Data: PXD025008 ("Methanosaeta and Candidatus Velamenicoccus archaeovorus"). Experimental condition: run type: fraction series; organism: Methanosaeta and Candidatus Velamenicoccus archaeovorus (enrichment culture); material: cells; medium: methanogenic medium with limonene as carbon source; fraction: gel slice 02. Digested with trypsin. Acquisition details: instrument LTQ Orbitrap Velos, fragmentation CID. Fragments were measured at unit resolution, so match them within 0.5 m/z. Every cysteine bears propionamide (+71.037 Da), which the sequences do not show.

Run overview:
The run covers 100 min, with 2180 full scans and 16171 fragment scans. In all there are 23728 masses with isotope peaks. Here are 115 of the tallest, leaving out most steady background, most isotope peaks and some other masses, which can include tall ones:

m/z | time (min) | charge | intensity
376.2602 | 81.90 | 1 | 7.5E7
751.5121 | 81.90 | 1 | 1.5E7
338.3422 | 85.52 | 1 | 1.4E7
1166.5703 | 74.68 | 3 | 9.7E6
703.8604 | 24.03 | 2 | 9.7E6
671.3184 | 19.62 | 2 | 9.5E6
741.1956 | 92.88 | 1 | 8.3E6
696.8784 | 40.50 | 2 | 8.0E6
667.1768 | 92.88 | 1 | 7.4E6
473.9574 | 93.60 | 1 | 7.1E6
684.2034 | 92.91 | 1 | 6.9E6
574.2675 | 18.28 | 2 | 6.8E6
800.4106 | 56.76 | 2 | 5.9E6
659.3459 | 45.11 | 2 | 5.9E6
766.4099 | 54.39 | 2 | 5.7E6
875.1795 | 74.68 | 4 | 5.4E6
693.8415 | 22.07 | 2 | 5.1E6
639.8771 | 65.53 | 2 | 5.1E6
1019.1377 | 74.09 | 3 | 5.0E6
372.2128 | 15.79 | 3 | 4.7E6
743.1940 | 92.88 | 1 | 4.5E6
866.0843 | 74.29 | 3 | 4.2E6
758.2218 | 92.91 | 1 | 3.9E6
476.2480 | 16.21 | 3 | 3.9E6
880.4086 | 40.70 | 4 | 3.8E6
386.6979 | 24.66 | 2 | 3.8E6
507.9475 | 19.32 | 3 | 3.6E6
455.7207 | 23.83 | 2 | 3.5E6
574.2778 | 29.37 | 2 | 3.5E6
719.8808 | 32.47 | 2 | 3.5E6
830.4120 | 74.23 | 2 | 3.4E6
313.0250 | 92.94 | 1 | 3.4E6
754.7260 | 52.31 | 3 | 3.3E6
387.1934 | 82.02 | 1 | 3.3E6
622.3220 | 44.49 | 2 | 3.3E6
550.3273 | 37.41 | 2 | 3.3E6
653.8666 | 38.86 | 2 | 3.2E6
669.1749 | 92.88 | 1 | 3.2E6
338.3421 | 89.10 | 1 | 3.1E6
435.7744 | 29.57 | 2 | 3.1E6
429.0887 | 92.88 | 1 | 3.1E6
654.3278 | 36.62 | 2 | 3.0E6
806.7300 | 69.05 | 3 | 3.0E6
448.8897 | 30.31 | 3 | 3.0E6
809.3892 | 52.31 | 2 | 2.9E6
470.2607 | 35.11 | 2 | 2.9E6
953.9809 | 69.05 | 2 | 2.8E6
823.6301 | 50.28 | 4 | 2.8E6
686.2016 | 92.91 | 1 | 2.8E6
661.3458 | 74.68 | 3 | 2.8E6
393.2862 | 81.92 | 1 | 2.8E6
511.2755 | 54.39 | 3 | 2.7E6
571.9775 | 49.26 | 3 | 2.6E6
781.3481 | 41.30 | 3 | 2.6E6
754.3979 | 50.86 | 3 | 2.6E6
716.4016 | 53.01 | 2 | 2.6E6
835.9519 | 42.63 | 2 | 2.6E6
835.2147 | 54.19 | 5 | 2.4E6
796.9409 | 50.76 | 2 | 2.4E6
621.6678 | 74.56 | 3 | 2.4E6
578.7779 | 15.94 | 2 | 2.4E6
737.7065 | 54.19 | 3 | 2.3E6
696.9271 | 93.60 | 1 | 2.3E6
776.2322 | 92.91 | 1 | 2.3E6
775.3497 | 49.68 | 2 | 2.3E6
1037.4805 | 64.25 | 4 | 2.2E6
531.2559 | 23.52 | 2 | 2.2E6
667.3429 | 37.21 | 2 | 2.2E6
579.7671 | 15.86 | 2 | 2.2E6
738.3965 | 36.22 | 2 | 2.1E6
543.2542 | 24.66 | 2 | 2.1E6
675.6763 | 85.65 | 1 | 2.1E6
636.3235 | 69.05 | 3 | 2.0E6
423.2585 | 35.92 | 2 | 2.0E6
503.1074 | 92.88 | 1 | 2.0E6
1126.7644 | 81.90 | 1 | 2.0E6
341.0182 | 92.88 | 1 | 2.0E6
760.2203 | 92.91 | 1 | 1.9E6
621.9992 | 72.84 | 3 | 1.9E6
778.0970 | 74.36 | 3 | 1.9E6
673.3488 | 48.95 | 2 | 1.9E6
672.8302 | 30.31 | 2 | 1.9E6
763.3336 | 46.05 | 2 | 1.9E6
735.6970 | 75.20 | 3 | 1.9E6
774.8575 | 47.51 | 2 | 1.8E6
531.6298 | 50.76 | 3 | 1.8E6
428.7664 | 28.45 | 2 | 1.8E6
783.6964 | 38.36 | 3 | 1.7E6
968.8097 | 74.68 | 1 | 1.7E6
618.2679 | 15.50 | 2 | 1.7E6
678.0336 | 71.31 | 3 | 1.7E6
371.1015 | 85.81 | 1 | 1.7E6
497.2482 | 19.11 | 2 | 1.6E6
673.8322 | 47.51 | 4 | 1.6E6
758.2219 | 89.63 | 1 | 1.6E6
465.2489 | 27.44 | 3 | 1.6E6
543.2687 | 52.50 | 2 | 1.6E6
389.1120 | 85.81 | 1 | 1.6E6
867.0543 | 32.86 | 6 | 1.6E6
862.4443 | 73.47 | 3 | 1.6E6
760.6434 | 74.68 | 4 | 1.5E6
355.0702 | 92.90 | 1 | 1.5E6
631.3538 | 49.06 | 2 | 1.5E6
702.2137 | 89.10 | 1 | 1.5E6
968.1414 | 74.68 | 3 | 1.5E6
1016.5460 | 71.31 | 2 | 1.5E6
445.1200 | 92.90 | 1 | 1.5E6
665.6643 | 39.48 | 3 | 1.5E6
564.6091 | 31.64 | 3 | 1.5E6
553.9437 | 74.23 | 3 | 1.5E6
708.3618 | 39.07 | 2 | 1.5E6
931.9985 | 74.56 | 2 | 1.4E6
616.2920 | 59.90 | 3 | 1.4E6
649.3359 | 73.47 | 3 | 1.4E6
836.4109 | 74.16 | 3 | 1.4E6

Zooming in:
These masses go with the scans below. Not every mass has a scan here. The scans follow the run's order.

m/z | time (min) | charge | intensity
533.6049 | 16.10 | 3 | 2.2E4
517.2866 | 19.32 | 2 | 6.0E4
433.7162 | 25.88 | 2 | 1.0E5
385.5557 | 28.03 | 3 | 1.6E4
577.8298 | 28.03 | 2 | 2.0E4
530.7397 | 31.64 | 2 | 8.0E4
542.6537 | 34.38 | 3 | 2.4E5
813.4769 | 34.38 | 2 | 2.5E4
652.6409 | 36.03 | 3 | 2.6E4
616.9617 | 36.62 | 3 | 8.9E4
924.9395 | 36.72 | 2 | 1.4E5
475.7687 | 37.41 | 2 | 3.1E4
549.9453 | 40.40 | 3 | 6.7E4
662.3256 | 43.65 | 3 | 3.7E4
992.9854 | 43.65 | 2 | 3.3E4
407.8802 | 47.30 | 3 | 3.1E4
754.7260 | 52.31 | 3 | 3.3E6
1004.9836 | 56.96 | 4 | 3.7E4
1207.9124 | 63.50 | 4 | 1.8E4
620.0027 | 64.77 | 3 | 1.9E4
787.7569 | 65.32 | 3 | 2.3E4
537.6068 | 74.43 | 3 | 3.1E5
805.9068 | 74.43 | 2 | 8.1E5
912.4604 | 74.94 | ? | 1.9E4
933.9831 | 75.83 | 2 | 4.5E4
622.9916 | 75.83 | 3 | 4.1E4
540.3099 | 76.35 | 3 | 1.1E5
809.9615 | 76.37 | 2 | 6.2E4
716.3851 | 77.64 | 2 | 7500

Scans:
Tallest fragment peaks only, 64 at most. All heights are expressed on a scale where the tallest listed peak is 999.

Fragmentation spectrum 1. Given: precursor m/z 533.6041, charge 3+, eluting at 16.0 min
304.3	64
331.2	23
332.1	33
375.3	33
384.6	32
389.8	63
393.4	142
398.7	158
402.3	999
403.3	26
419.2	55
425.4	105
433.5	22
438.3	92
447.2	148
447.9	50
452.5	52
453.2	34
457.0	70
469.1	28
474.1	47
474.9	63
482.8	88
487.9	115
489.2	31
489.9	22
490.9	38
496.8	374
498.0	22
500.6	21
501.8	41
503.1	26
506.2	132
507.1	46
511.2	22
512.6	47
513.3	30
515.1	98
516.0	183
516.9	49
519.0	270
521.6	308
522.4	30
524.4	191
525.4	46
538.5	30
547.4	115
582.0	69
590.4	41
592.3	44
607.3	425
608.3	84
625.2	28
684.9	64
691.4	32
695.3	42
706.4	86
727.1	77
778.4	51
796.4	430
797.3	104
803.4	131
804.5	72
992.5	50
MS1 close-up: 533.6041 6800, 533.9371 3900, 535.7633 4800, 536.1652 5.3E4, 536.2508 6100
Putative peptide: LVHESETPVTSSGQK, probability 0.99
Peak identities: 402.3 y8++; 796.4 b7; 607.3 y6; 496.8 b9++; 398.7 b7++; 447.2 b8++; 393.4 y8-H2O++; 506.2 y5; 803.4 y8; 487.9 b9-H2O++; 547.4 b10++; 797.3 b7 isotope; 438.3 b8-H2O++; 706.4 y7; 608.3 y6 isotope; 804.5 y8 isotope; 419.2 y4; 778.4 b7-H2O; 992.5 b9; 507.1 y5 isotope; 695.3 b6; 489.2 y5-NH3

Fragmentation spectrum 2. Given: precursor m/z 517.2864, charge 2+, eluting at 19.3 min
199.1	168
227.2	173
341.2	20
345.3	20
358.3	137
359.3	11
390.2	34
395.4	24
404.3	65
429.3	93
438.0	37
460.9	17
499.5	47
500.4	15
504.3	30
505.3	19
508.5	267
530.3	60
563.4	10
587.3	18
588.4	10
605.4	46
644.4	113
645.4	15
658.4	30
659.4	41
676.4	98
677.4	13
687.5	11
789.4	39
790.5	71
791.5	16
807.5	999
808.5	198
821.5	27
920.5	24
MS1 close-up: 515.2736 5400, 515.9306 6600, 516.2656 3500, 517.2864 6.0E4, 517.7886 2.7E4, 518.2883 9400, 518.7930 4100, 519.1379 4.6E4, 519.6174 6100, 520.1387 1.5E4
Putative peptide: IIYNTAPNK, probability 0.99
Peak identities: 807.5 y7; 508.5 precursor-H2O++; 808.5 y7 isotope; 227.2 b2; 199.1 a2; 358.3 y3; 644.4 y6; 676.4 b6; 429.3 y4; 790.5 y7-NH3; 404.3 y7++; 530.3 y5; 605.4 b5; 659.4 b6-NH3; 789.4 y7-H2O; 390.2 b3; 504.3 b4; 658.4 b6-H2O; 395.4 y7-H2O++; 920.5 y8; 587.3 b5-H2O; 791.5 y7-NH3 isotope; 645.4 y6 isotope; 677.4 b6 isotope; 359.3 y3 isotope

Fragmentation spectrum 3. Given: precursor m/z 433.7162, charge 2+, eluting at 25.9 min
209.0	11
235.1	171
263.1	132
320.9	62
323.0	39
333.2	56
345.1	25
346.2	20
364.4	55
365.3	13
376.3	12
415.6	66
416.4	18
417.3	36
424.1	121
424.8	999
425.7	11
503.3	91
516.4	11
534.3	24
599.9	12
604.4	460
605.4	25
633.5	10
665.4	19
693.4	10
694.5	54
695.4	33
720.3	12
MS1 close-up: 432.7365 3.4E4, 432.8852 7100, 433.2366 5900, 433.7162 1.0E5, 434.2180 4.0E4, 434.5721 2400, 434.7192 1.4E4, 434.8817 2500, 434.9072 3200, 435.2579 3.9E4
Putative peptide: DFTAVGEK, probability 0.85 / another sequence or form, probability 0.15
Peak identities: 424.8 precursor-H2O++; 604.4 y6; 235.1 a2; 263.1 b2; 503.3 y5; 333.2 y3; 417.3 b4-H2O; 605.4 y6 isotope; 534.3 b5

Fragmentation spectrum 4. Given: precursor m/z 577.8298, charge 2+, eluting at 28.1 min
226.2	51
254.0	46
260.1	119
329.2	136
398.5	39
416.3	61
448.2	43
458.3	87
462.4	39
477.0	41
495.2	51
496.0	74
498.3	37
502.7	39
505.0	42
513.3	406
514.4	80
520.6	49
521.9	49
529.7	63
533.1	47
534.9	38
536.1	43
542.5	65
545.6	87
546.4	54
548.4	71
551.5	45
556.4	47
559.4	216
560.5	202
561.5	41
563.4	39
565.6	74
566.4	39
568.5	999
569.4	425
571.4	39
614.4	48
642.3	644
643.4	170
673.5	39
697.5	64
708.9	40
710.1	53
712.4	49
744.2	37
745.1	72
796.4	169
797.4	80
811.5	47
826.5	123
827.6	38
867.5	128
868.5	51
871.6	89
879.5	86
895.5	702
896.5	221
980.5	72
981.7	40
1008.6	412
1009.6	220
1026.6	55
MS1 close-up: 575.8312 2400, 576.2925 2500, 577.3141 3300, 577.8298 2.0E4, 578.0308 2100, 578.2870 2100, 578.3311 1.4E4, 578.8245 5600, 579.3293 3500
Putative peptide: RGDELAPGVLK, probability 0.99
Peak identities: 568.5 precursor-H2O++; 895.5 b9; 642.3 b6; 1008.6 b10; 513.3 y5; 896.5 b9 isotope; 1009.6 b10 isotope; 643.4 b6 isotope; 796.4 b8; 329.2 b3; 867.5 a9; 826.5 y8; 260.1 y2; 458.3 b4; 797.4 b8 isotope; 514.4 y5 isotope; 697.5 y7; 416.3 y4; 571.4 b5; 827.6 y8 isotope

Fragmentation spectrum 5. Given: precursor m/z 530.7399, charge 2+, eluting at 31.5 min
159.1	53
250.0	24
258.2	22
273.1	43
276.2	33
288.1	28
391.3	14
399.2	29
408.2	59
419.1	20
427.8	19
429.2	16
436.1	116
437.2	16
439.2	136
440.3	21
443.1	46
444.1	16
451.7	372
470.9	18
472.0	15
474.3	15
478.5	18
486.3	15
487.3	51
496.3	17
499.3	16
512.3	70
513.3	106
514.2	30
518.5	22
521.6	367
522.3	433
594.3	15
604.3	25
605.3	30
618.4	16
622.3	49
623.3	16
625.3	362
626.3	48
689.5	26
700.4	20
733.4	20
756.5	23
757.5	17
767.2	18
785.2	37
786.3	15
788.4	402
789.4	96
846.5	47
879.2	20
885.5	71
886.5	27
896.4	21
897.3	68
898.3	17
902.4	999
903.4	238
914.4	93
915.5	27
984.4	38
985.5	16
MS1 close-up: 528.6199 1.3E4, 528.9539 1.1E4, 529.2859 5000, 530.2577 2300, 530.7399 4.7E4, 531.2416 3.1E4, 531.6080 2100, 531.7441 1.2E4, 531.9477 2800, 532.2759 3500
Putative peptide: SANYWYEK, probability 0.99
Peak identities: 902.4 y6; 788.4 y5; 451.7 y6++; 521.6 precursor-H2O++; 625.3 y4; 903.4 y6 isotope; 439.2 y3; 436.1 b4; 789.4 y5 isotope; 914.4 b7; 897.3 b7-NH3; 408.2 a4; 487.3 y7++; 622.3 b5; 626.3 y4 isotope; 273.1 b3; 785.2 b6; 276.2 y2; 605.3 b5-NH3; 915.5 b7 isotope; 604.3 b5-H2O; 258.2 y2-H2O; 440.3 y3 isotope; 896.4 b7-H2O; 898.3 b7-NH3 isotope; 623.3 b5 isotope; 437.2 b4 isotope; 786.3 b6 isotope

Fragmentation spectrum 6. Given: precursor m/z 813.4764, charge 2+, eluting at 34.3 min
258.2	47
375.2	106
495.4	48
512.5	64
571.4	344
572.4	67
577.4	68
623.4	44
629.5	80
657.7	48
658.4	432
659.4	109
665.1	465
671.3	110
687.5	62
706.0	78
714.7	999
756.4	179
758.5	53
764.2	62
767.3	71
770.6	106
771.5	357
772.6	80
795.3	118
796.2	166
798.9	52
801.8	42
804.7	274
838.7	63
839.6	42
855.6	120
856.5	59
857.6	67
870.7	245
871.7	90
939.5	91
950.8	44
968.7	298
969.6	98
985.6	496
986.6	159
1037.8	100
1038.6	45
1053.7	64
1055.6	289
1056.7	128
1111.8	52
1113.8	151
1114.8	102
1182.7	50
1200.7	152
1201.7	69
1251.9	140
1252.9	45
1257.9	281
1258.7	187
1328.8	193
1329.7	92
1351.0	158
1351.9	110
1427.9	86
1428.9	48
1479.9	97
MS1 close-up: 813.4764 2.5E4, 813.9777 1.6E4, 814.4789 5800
Putative peptide: VVVAGSKDVISPVVEK, probability 0.99
Peak identities: 714.7 y14++; 985.6 y9; 665.1 y13++; 658.4 y6; 771.5 y7; 571.4 y5; 968.7 b10; 1055.6 b11; 1257.9 y12; 804.7 precursor-H2O++; 870.7 y8; 1328.8 y13; 1258.7 y12 isotope; 756.4 b8; 986.6 y9 isotope; 1351.0 b14; 1200.7 y11; 1113.8 y10; 1251.9 b13; 1056.7 b11 isotope; 855.6 b9; 1351.9 b14 isotope; 659.4 y6 isotope; 375.2 y3; 1114.8 y10 isotope; 969.6 b10 isotope; 1479.9 b15; 1329.7 y13 isotope; 871.7 y8 isotope; 1427.9 y14; 629.5 y12++; 772.6 y7 isotope; 1201.7 y11 isotope; 572.4 y5 isotope; 838.7 b9-NH3; 764.2 y15++; 856.5 b9 isotope; 1182.7 y11-H2O; 1428.9 y14 isotope; 495.4 b6-H2O; 258.2 y2-H2O; 1252.9 b13 isotope; 623.4 b7-H2O; 950.8 b10-H2O; 839.6 b9-NH3 isotope

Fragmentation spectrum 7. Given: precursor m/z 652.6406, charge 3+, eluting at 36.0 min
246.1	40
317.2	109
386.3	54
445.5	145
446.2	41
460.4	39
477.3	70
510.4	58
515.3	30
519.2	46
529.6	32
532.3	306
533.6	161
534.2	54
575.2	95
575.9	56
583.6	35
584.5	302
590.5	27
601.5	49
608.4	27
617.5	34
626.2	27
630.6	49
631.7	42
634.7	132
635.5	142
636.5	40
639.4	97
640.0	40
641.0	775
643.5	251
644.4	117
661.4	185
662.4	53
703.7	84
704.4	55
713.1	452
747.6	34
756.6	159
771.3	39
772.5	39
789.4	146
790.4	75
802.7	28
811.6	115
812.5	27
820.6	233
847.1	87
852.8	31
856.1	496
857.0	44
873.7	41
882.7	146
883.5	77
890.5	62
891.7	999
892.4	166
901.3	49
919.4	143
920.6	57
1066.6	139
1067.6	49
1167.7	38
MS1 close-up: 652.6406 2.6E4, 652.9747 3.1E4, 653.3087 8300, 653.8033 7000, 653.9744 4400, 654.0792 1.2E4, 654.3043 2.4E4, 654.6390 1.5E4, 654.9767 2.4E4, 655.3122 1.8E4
Putative peptide: HPEIPSEEFTQESQAAR, probability 0.99
Peak identities: 891.7 b16++; 856.1 b15++; 713.1 b12++; 532.3 y5; 584.5 b10++; 820.6 b14++; 661.4 y6 or b6; 533.6 b9++; 756.6 b13++; 882.7 b16-H2O++; 789.4 y7; 445.5 y4 or y8++; 919.4 b8; 1066.6 b9; 811.6 b14-H2O++; 317.2 y3; 639.4 b11-H2O++ or y11-H2O++; 847.1 b15-H2O++; 477.3 b4; 890.5 y8; 920.6 b8 isotope; 1067.6 b9 isotope; 246.1 y2; 460.4 b8++; 515.3 y5-NH3

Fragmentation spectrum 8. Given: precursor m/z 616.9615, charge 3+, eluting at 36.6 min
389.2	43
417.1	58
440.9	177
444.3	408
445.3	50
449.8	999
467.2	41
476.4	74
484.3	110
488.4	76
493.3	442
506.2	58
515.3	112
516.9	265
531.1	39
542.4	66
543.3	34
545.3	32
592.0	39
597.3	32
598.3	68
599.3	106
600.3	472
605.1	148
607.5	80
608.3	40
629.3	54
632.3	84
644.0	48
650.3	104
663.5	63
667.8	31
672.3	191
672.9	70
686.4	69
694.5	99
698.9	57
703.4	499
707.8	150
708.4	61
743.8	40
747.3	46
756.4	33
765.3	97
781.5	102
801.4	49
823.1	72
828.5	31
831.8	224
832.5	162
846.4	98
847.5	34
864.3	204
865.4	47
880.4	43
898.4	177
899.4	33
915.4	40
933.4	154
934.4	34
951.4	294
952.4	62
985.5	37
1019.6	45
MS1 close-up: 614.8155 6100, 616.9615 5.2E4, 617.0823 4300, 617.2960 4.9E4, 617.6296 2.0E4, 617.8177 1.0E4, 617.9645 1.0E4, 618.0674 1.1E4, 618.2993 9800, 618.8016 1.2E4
Putative peptide: SVTFAGSDVSPDGNAPTAR, probability 0.99
Peak identities: 449.8 y9++; 703.4 b15++; 600.3 y12++; 493.3 y10++; 444.3 y4; 951.4 b10; 831.8 y17++; 864.3 b9; 672.3 y14++; 440.9 y9-H2O++; 898.4 y9; 933.4 b10-H2O; 707.8 y15++; 515.3 y5; 484.3 y10-H2O++; 650.3 b7; 781.5 y16++; 694.5 b15-H2O++; 846.4 b9-H2O; 765.3 b8; 632.3 b7-H2O; 686.4 y7; 952.4 b10 isotope; 506.2 b5; 629.3 y6; 445.3 y4 isotope; 801.4 y8; 865.4 b9 isotope; 747.3 b8-H2O; 985.5 y10; 934.4 b10-H2O isotope; 847.5 b9-H2O isotope; 899.4 y9 isotope; 545.3 b6-H2O; 667.8 b14++

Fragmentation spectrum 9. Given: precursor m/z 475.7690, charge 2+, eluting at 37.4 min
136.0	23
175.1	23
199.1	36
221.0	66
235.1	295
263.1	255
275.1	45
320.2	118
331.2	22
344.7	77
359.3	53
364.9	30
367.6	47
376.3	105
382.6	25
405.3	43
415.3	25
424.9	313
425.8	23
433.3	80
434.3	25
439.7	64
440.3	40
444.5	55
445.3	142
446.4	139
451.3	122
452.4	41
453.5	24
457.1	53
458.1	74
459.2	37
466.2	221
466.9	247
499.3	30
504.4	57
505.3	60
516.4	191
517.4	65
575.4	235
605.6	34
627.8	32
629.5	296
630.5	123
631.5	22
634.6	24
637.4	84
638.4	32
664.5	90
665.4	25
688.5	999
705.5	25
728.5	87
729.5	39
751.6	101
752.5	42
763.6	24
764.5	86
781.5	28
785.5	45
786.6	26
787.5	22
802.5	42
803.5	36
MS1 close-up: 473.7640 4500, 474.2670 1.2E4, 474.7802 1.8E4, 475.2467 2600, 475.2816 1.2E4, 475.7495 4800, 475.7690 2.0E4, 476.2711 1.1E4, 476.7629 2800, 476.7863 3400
Putative peptide: YVIESLAR, probability 0.99
Peak identities: 688.5 y6; 235.1 a2; 263.1 b2; 466.9 precursor-H2O++; 575.4 y5; 446.4 y4; 376.3 b3; 505.3 b4; 359.3 y3; 705.5 b6; 175.1 y1

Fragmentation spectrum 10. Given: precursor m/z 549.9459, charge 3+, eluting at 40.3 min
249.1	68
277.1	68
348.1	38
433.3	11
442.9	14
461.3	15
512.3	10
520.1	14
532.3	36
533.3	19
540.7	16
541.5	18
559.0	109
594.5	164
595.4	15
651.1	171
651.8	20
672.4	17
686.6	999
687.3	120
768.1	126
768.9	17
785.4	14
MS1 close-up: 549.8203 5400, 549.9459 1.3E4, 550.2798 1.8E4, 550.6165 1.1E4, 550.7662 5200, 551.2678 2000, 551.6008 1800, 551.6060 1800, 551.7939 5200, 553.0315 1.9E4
Putative peptide: IYALAPGDRDWNTR, probability 0.90
Peak identities: 686.6 y12++; 651.1 y11++; 594.5 y10++; 768.1 y13++; 559.0 y9++; 249.1 a2; 277.1 b2; 348.1 b3; 532.3 b5

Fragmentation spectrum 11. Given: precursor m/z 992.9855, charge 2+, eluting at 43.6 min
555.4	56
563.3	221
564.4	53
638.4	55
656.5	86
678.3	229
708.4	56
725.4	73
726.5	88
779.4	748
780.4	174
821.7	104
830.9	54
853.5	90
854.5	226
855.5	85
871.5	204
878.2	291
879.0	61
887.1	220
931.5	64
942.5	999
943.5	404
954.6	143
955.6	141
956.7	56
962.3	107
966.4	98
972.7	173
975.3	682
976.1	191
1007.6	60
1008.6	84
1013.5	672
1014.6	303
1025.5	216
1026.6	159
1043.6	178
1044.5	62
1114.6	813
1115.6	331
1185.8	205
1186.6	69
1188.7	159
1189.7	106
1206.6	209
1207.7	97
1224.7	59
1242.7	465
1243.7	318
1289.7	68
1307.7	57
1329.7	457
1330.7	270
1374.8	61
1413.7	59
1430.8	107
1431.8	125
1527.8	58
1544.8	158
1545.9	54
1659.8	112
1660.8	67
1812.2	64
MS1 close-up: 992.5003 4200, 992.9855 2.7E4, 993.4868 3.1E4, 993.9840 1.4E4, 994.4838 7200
Putative peptide: VIIDNTSGATAYTDCTIR, probability 0.99
Peak identities: 942.5 y7; 1114.6 y9; 779.4 y6; 1013.5 y8; 1242.7 y11; 1329.7 y12; 943.5 y7 isotope; 1115.6 y9 isotope; 1243.7 y11 isotope; 1014.6 y8 isotope; 878.2 y16-H2O++; 1330.7 y12 isotope; 678.3 y5; 854.5 b9-NH3; 563.3 y4; 887.1 y16++; 1025.5 b11-H2O; 1206.6 b12; 1185.8 y10; 871.5 b9; 1043.6 b11; 780.4 y6 isotope; 972.7 b10; 1188.7 b12-H2O; 1544.8 y14; 954.6 b10-H2O; 1659.8 y15; 1430.8 y13; 1207.7 b12 isotope; 853.5 b9-H2O; 726.5 b7-NH3; 656.5 b6; 855.5 b9-NH3 isotope; 725.4 b7-H2O; 1186.6 y10 isotope; 1289.7 b13-H2O; 1660.8 y15 isotope; 1044.5 b11 isotope; 1413.7 y13-NH3; 1224.7 y11-H2O; 1527.8 y14-NH3; 1307.7 b13; 555.4 b5; 638.4 b6-H2O; 1545.9 y14 isotope; 564.4 y4 isotope

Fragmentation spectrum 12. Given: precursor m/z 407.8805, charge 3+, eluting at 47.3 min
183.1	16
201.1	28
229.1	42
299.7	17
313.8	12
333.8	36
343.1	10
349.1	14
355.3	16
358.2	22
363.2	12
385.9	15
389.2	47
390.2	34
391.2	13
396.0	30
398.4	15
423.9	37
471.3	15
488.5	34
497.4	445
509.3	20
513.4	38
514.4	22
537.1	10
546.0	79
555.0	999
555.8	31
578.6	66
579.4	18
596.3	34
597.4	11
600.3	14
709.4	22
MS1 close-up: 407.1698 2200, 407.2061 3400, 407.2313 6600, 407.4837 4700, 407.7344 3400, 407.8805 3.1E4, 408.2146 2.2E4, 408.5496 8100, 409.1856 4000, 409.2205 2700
Putative peptide: IDFHLSSFQK, probability 0.99
Peak identities: 555.0 y9++; 497.4 y8++; 229.1 b2; 513.4 b4; 423.9 y7++; 596.3 y5; 201.1 a2; 358.2 b3-H2O; 709.4 y6; 509.3 y4; 597.4 y5 isotope

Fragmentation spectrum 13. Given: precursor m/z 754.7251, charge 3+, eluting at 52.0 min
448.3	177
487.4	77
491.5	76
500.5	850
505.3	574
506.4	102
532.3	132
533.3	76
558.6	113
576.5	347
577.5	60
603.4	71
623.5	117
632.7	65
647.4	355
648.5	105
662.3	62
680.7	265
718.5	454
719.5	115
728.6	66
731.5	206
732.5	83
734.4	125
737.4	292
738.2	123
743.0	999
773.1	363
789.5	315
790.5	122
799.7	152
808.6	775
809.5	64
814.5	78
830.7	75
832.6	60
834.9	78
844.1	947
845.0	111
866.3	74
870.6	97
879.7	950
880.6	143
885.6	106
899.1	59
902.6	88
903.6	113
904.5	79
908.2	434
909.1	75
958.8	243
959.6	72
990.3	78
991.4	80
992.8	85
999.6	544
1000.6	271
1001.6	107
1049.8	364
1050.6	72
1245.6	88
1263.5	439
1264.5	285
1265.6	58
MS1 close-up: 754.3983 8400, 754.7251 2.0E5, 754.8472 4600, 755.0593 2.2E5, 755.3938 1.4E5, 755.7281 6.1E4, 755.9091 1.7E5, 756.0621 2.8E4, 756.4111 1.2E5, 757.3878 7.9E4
Putative peptide: unidentified

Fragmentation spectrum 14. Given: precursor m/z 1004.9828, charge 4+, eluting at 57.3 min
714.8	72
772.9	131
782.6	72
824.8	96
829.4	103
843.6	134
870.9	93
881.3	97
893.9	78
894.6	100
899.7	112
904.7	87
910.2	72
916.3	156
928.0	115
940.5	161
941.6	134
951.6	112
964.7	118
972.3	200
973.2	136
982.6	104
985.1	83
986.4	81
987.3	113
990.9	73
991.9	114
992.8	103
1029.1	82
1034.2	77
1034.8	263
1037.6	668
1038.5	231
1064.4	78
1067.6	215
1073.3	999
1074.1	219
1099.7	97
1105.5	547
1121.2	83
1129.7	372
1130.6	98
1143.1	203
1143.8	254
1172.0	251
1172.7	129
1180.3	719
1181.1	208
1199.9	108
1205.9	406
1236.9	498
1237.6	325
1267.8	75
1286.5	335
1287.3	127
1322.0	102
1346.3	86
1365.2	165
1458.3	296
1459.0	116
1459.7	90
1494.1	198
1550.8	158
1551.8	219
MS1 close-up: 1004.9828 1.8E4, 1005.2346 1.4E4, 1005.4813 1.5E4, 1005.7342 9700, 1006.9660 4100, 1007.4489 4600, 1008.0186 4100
Putative peptide: GSAGETSINVNAGESAVITIAATDTNNNVDKDYHPDQVK isolated at M+1, probability 0.90
Peak identities: 1073.3 y19++; 1180.3 y21++; 1037.6 y18++; 1105.5 y31+++; 1236.9 y22++; 1205.9 y34+++; 1129.7 y9 or y20++; 1286.5 y23++; 1458.3 y27++; 1143.1 y32+++; 972.3 b21++; 1494.1 y28++; 1365.2 y25++; 1550.8 y29++; 916.3 b10; 843.6 y14++; 951.6 y16++; 1322.0 y24++; 893.9 y15++; 1034.2 y29+++; 1267.8 y36+++

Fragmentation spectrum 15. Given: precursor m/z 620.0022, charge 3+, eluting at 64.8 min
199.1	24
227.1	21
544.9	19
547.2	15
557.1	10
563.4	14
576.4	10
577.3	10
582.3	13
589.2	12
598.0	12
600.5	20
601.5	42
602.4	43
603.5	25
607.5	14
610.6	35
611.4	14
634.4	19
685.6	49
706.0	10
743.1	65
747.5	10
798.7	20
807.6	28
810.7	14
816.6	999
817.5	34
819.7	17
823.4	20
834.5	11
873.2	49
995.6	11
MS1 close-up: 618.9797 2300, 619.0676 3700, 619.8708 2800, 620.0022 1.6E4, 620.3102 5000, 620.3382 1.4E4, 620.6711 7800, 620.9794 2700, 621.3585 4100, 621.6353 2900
Putative peptide: IIFDGIEHVSIASLSEK, probability 0.99
Peak identities: 816.6 y15++; 743.1 y14++; 873.2 y16++; 685.6 y13++; 807.6 y15-H2O++; 199.1 a2; 227.1 b2; 834.5 y8

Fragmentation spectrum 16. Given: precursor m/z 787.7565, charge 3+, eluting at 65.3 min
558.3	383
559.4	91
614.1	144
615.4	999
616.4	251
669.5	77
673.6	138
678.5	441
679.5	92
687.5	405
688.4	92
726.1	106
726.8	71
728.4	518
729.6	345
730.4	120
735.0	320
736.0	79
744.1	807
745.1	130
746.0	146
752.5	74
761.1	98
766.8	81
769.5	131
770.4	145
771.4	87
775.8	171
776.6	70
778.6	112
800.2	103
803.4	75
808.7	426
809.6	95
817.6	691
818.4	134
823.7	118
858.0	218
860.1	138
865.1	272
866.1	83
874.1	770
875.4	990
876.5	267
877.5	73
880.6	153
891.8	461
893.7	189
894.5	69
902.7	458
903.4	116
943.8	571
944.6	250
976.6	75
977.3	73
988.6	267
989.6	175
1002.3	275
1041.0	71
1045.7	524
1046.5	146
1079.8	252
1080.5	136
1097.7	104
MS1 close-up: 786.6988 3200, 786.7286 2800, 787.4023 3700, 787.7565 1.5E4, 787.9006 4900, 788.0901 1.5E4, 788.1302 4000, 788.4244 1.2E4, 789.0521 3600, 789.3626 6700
Putative peptide: TGLSDQNRPLGSFIFIGPTGVGK, probability 0.99
Peak identities: 615.4 y7; 875.4 y9; 744.1 b14++; 874.1 b16++; 817.6 b15++; 1045.7 y20++; 728.4 y8; 902.7 b17++; 687.5 b13++; 558.3 y6; 735.0 y21+++ or b14-H2O++; 1002.3 y19++; 865.1 b16-H2O++; 988.6 y10; 876.5 y9 isotope; 1079.8 b21++; 616.4 y7 isotope; 989.6 y10 isotope; 880.6 y17++; 614.1 b12++; 823.7 y16++; 559.4 y6 isotope

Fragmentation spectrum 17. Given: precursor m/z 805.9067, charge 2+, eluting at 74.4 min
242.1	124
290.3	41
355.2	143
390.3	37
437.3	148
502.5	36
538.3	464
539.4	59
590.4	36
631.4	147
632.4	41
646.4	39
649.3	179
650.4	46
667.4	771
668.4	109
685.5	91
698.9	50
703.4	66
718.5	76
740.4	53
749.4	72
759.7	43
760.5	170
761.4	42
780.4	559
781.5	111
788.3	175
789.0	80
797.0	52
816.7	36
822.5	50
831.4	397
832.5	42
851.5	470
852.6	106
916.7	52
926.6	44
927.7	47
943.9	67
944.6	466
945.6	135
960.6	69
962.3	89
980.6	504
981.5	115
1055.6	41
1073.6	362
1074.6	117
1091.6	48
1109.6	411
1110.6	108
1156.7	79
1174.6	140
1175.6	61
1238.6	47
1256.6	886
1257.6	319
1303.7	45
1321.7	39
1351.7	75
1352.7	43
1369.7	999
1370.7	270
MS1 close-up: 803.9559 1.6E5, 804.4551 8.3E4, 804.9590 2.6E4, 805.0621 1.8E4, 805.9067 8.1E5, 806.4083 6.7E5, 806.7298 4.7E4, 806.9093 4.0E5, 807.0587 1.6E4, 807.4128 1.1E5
Putative peptide: IQIFEEAIETFDR, probability 0.99
Peak identities: 1369.7 y11; 1256.6 y10; 667.4 y5; 780.4 y6; 980.6 y8; 851.5 y7; 944.6 b8; 538.3 y4; 1109.6 y9; 831.4 b7; 1073.6 b9; 1257.6 y10 isotope; 1370.7 y11 isotope; 649.3 y5-H2O; 760.5 b6; 437.3 y3; 631.4 b5; 355.2 b3; 1174.6 b10; 945.6 b8 isotope; 242.1 b2; 1074.6 b9 isotope; 981.5 y8 isotope; 781.5 y6 isotope; 668.4 y5 isotope; 1110.6 y9 isotope; 852.6 y7 isotope; 685.5 y11++; 1156.7 b10-H2O; 1351.7 y11-H2O; 749.4 y12++; 1175.6 b10 isotope; 539.4 y4 isotope; 740.4 y12-H2O++; 916.7 a8; 797.0 precursor-H2O++; 1091.6 y9-H2O; 1238.6 y10-H2O; 1303.7 b11-H2O; 926.6 b8-H2O; 832.5 b7 isotope; 761.4 b6 isotope; 632.4 b5 isotope; 290.3 y2; 1055.6 b9-H2O; 1321.7 b11; 502.5 b4

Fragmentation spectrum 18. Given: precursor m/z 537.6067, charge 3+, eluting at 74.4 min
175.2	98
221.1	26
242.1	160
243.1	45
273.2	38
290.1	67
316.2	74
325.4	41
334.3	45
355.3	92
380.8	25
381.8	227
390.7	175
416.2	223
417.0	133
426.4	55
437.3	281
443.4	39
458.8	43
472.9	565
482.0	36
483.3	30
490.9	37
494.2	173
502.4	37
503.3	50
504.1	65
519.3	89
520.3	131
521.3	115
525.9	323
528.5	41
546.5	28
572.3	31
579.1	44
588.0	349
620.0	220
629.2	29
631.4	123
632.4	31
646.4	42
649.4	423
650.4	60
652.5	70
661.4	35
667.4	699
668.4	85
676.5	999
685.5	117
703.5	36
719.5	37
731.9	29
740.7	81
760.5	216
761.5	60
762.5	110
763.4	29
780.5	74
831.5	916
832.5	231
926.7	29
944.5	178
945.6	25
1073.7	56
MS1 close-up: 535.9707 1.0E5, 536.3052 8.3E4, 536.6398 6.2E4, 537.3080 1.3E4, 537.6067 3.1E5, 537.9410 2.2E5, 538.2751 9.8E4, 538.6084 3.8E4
Same neutral mass as scan 17, at another charge and at about the same time. Shared peaks include that scan's b7, b8, b9, y2, y3, y5, y6 and y11++.
Putative peptide: IQIFEEAIETFDR, probability 0.99
Peak identities: 676.5 y11-H2O++; 831.5 b7; 667.4 y5; 472.9 b8++; 649.4 y5-H2O; 588.0 b10++; 437.3 y3; 832.5 b7 isotope; 381.8 y6-H2O++; 416.2 b7++; 620.0 y10-H2O++; 760.5 b6; 944.5 b8; 390.7 y6++; 242.1 b2; 520.3 y4-H2O; 631.4 b5; 685.5 y11++; 175.2 y1; 355.3 b3; 668.4 y5 isotope; 780.5 y6; 652.5 b11-H2O++; 290.1 y2; 761.5 b6 isotope; 650.4 y5-H2O isotope; 1073.7 b9; 426.4 y7++; 334.3 y5++; 273.2 y2-NH3; 502.4 b4; 490.9 y8++; 661.4 b11++; 632.4 b5 isotope; 945.6 b8 isotope; 380.8 b6++

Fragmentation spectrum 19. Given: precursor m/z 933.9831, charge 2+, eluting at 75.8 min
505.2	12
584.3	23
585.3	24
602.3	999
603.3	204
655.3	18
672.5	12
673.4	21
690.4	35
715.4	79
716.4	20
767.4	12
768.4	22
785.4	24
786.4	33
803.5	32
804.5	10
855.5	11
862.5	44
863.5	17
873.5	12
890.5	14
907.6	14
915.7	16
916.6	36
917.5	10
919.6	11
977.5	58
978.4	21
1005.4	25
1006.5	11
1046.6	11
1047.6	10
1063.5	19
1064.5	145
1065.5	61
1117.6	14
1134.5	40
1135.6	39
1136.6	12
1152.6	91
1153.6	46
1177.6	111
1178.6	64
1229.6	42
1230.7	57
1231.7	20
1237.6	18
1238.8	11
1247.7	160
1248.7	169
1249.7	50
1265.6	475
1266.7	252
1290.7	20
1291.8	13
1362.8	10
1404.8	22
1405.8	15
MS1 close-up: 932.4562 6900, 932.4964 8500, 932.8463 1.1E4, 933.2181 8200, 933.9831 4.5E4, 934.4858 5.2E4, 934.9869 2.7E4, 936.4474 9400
Putative peptide: TTFLNILSDFIPSNER, probability 0.99
Peak identities: 602.3 y5; 1265.6 b11; 1266.7 b11 isotope; 603.3 y5 isotope; 1248.7 b11-NH3; 1247.7 b11-H2O; 1064.5 y9; 1177.6 y10; 1152.6 b10; 715.4 y6; 1178.6 y10 isotope; 1065.5 y9 isotope; 1249.7 b11-NH3 isotope; 1153.6 b10 isotope; 862.5 y7; 1134.5 b10-H2O; 690.4 b6; 786.4 b7-NH3; 803.5 b7; 1005.4 b9; 785.4 b7-H2O; 585.3 y5-NH3; 584.3 y5-H2O; 1404.8 y12; 673.4 b6-NH3; 1290.7 y11; 716.4 y6 isotope; 863.5 y7 isotope; 1405.8 y12 isotope; 890.5 b8; 1291.8 y11 isotope; 505.2 y4; 1006.5 b9 isotope; 804.5 b7 isotope; 1362.8 b12

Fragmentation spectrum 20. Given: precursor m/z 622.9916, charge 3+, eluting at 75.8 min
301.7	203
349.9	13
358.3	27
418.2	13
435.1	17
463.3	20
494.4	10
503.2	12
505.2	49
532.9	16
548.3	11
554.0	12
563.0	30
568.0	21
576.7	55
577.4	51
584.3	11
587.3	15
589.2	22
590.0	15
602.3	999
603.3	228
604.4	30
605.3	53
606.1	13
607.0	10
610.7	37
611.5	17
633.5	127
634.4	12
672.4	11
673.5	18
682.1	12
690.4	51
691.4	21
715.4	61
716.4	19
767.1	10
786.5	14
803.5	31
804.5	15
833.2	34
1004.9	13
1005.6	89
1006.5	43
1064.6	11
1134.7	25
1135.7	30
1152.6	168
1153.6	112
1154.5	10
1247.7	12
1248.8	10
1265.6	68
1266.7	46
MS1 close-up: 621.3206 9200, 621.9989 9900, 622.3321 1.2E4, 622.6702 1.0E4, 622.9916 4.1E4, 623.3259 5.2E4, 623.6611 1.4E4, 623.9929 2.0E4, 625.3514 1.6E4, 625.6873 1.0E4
The same neutral mass as scan 19, at another charge and at about the same time. Shared peaks include that scan's b7, b9, b10, b11, y4, y5, y6 and y9.
Putative peptide: TTFLNILSDFIPSNER, probability 0.99
Peak identities: 602.3 y5; 603.3 y5 isotope; 301.7 y5++; 1152.6 b10; 633.5 b11++; 1153.6 b10 isotope; 1005.6 b9; 1265.6 b11; 715.4 y6; 690.4 b6; 577.4 b5; 505.2 y4; 1266.7 b11 isotope; 1006.5 b9 isotope; 833.2 y14++; 803.5 b7; 1135.7 b10-NH3; 358.3 y6++; 1134.7 b10-H2O; 568.0 b10-H2O++; 691.4 b6 isotope; 463.3 b4; 716.4 y6 isotope; 804.5 b7 isotope; 1064.6 y9

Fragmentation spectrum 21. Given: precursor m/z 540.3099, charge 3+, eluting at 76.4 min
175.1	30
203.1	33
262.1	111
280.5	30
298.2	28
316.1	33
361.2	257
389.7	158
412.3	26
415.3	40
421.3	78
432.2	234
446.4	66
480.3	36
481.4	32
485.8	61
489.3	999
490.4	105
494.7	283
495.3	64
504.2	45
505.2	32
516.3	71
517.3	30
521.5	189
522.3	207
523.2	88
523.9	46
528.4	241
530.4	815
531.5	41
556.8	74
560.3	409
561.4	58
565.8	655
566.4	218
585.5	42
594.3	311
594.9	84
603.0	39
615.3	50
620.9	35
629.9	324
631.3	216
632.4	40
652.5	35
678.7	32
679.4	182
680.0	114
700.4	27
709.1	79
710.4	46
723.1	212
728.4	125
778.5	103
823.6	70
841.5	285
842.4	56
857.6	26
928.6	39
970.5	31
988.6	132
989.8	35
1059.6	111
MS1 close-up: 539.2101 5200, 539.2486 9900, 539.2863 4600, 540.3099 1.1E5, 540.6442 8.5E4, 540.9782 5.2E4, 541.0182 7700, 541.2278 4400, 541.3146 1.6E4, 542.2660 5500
Putative peptide: TTLVEALLFAAGAVSR, probability 0.99
Peak identities: 489.3 y5; 530.4 b10++; 565.8 b11++; 560.3 y6; 629.9 b13++; 594.3 b12++; 841.5 b8; 361.2 y3; 432.2 y4; 631.3 y7; 723.1 b15++; 521.5 b10-H2O++; 679.4 b14++; 389.7 y8++; 988.6 b9; 728.4 b7; 262.1 y2; 1059.6 b10; 490.4 y5 isotope; 778.5 y8; 709.1 y14++; 421.3 b8++; 556.8 b11-H2O++; 516.3 a5; 446.4 y9++; 485.8 b9-H2O++; 561.4 y6 isotope; 842.4 b8 isotope; 615.3 b6; 710.4 b7-H2O; 632.4 y7 isotope; 603.0 y12++; 652.5 y13++; 620.9 b13-H2O++; 989.8 b9 isotope; 203.1 b2; 970.5 b9-H2O; 298.2 b3-H2O; 412.3 b8-H2O++

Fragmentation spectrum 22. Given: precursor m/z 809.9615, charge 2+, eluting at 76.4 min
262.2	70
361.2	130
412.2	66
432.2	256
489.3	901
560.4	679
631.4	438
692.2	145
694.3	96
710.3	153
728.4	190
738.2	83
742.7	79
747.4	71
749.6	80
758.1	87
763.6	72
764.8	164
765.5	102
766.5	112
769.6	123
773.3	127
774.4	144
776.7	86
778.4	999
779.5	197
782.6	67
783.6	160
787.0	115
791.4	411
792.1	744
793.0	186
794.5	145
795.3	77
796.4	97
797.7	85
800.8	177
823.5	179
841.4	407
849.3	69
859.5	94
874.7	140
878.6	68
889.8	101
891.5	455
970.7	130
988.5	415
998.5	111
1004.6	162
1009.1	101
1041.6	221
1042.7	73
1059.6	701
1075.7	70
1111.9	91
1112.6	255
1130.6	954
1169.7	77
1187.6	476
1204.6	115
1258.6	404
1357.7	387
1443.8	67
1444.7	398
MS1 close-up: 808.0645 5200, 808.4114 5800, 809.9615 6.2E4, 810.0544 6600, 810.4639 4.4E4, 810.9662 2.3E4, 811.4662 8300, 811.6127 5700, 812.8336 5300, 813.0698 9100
The same neutral mass as scan 21, in a different charge state and at about the same time. Recurring here: that scan's b10, y2, y3, y4, y5, y6, y7 and y8.
Putative peptide: TTLVEALLFAAGAVSR, probability 0.99
Peak identities: 778.4 y8; 1130.6 b11; 489.3 y5; 1059.6 b10; 560.4 y6; 1187.6 b12; 891.5 y9; 631.4 y7; 988.5 b9; 841.4 b8; 1258.6 b13; 1444.7 b15; 1357.7 b14; 432.2 y4; 1112.6 b11-H2O; 1041.6 b10-H2O; 779.5 y8 isotope; 728.4 b7; 823.5 b8-H2O; 800.8 precursor-H2O++; 1004.6 y10; 710.3 b7-H2O; 361.2 y3; 1204.6 y12; 1169.7 b12-H2O; 1042.7 b10-H2O isotope; 262.2 y2; 1075.7 y11

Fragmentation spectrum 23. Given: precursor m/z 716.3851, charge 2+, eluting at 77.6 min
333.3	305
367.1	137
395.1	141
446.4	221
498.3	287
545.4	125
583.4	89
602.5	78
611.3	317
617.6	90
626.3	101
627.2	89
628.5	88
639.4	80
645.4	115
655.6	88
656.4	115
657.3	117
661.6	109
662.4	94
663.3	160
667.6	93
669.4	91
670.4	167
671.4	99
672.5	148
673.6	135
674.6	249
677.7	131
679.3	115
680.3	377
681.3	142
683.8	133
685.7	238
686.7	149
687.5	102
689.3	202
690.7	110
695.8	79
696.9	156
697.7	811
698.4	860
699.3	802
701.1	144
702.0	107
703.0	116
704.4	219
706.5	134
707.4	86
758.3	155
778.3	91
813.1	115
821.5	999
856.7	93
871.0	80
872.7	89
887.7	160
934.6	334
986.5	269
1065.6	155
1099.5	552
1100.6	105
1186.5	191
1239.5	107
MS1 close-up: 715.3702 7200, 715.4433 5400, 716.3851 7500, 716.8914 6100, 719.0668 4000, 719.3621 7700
Putative peptide: (pyro)-QIAAMIFEVISAR, probability 0.99
Peak identities: 821.5 y7; 1099.5 b10; 934.6 y8; 611.3 b6; 333.3 y3; 498.3 b5; 986.5 b9; 674.6 y6; 446.4 y4; 1186.5 b11; 887.7 b8; 758.3 b7; 1065.6 y9; 367.1 b4; 545.4 y5; 656.4 y6-H2O; 1100.6 b10 isotope

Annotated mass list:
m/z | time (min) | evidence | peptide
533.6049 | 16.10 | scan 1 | LVHESETPVTSSGQK
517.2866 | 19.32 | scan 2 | IIYNTAPNK
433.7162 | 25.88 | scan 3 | DFTAVGEK
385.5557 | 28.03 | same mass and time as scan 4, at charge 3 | RGDELAPGVLK
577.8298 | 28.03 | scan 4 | RGDELAPGVLK
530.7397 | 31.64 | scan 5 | SANYWYEK
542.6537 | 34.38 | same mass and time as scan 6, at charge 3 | VVVAGSKDVISPVVEK
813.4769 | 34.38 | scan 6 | VVVAGSKDVISPVVEK
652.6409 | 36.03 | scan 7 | HPEIPSEEFTQESQAAR
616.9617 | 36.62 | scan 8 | SVTFAGSDVSPDGNAPTAR
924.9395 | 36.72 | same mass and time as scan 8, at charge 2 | SVTFAGSDVSPDGNAPTAR
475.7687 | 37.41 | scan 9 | YVIESLAR
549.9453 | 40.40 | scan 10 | IYALAPGDRDWNTR
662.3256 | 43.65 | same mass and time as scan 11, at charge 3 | VIIDNTSGATAYTDCTIR
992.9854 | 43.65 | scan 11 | VIIDNTSGATAYTDCTIR
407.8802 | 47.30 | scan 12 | IDFHLSSFQK
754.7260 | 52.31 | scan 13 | unknown
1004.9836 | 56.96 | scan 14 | GSAGETSINVNAGESAVITIAATDTNNNVDKDYHPDQVK isolated at M+1
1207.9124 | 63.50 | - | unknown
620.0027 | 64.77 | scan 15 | IIFDGIEHVSIASLSEK
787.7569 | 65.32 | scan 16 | TGLSDQNRPLGSFIFIGPTGVGK
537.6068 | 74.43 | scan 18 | IQIFEEAIETFDR
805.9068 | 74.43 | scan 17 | IQIFEEAIETFDR
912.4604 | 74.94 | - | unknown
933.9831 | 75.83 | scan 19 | TTFLNILSDFIPSNER
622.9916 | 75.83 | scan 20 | TTFLNILSDFIPSNER
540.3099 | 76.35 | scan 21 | TTLVEALLFAAGAVSR
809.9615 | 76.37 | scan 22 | TTLVEALLFAAGAVSR
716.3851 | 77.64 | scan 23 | (pyro)-QIAAMIFEVISAR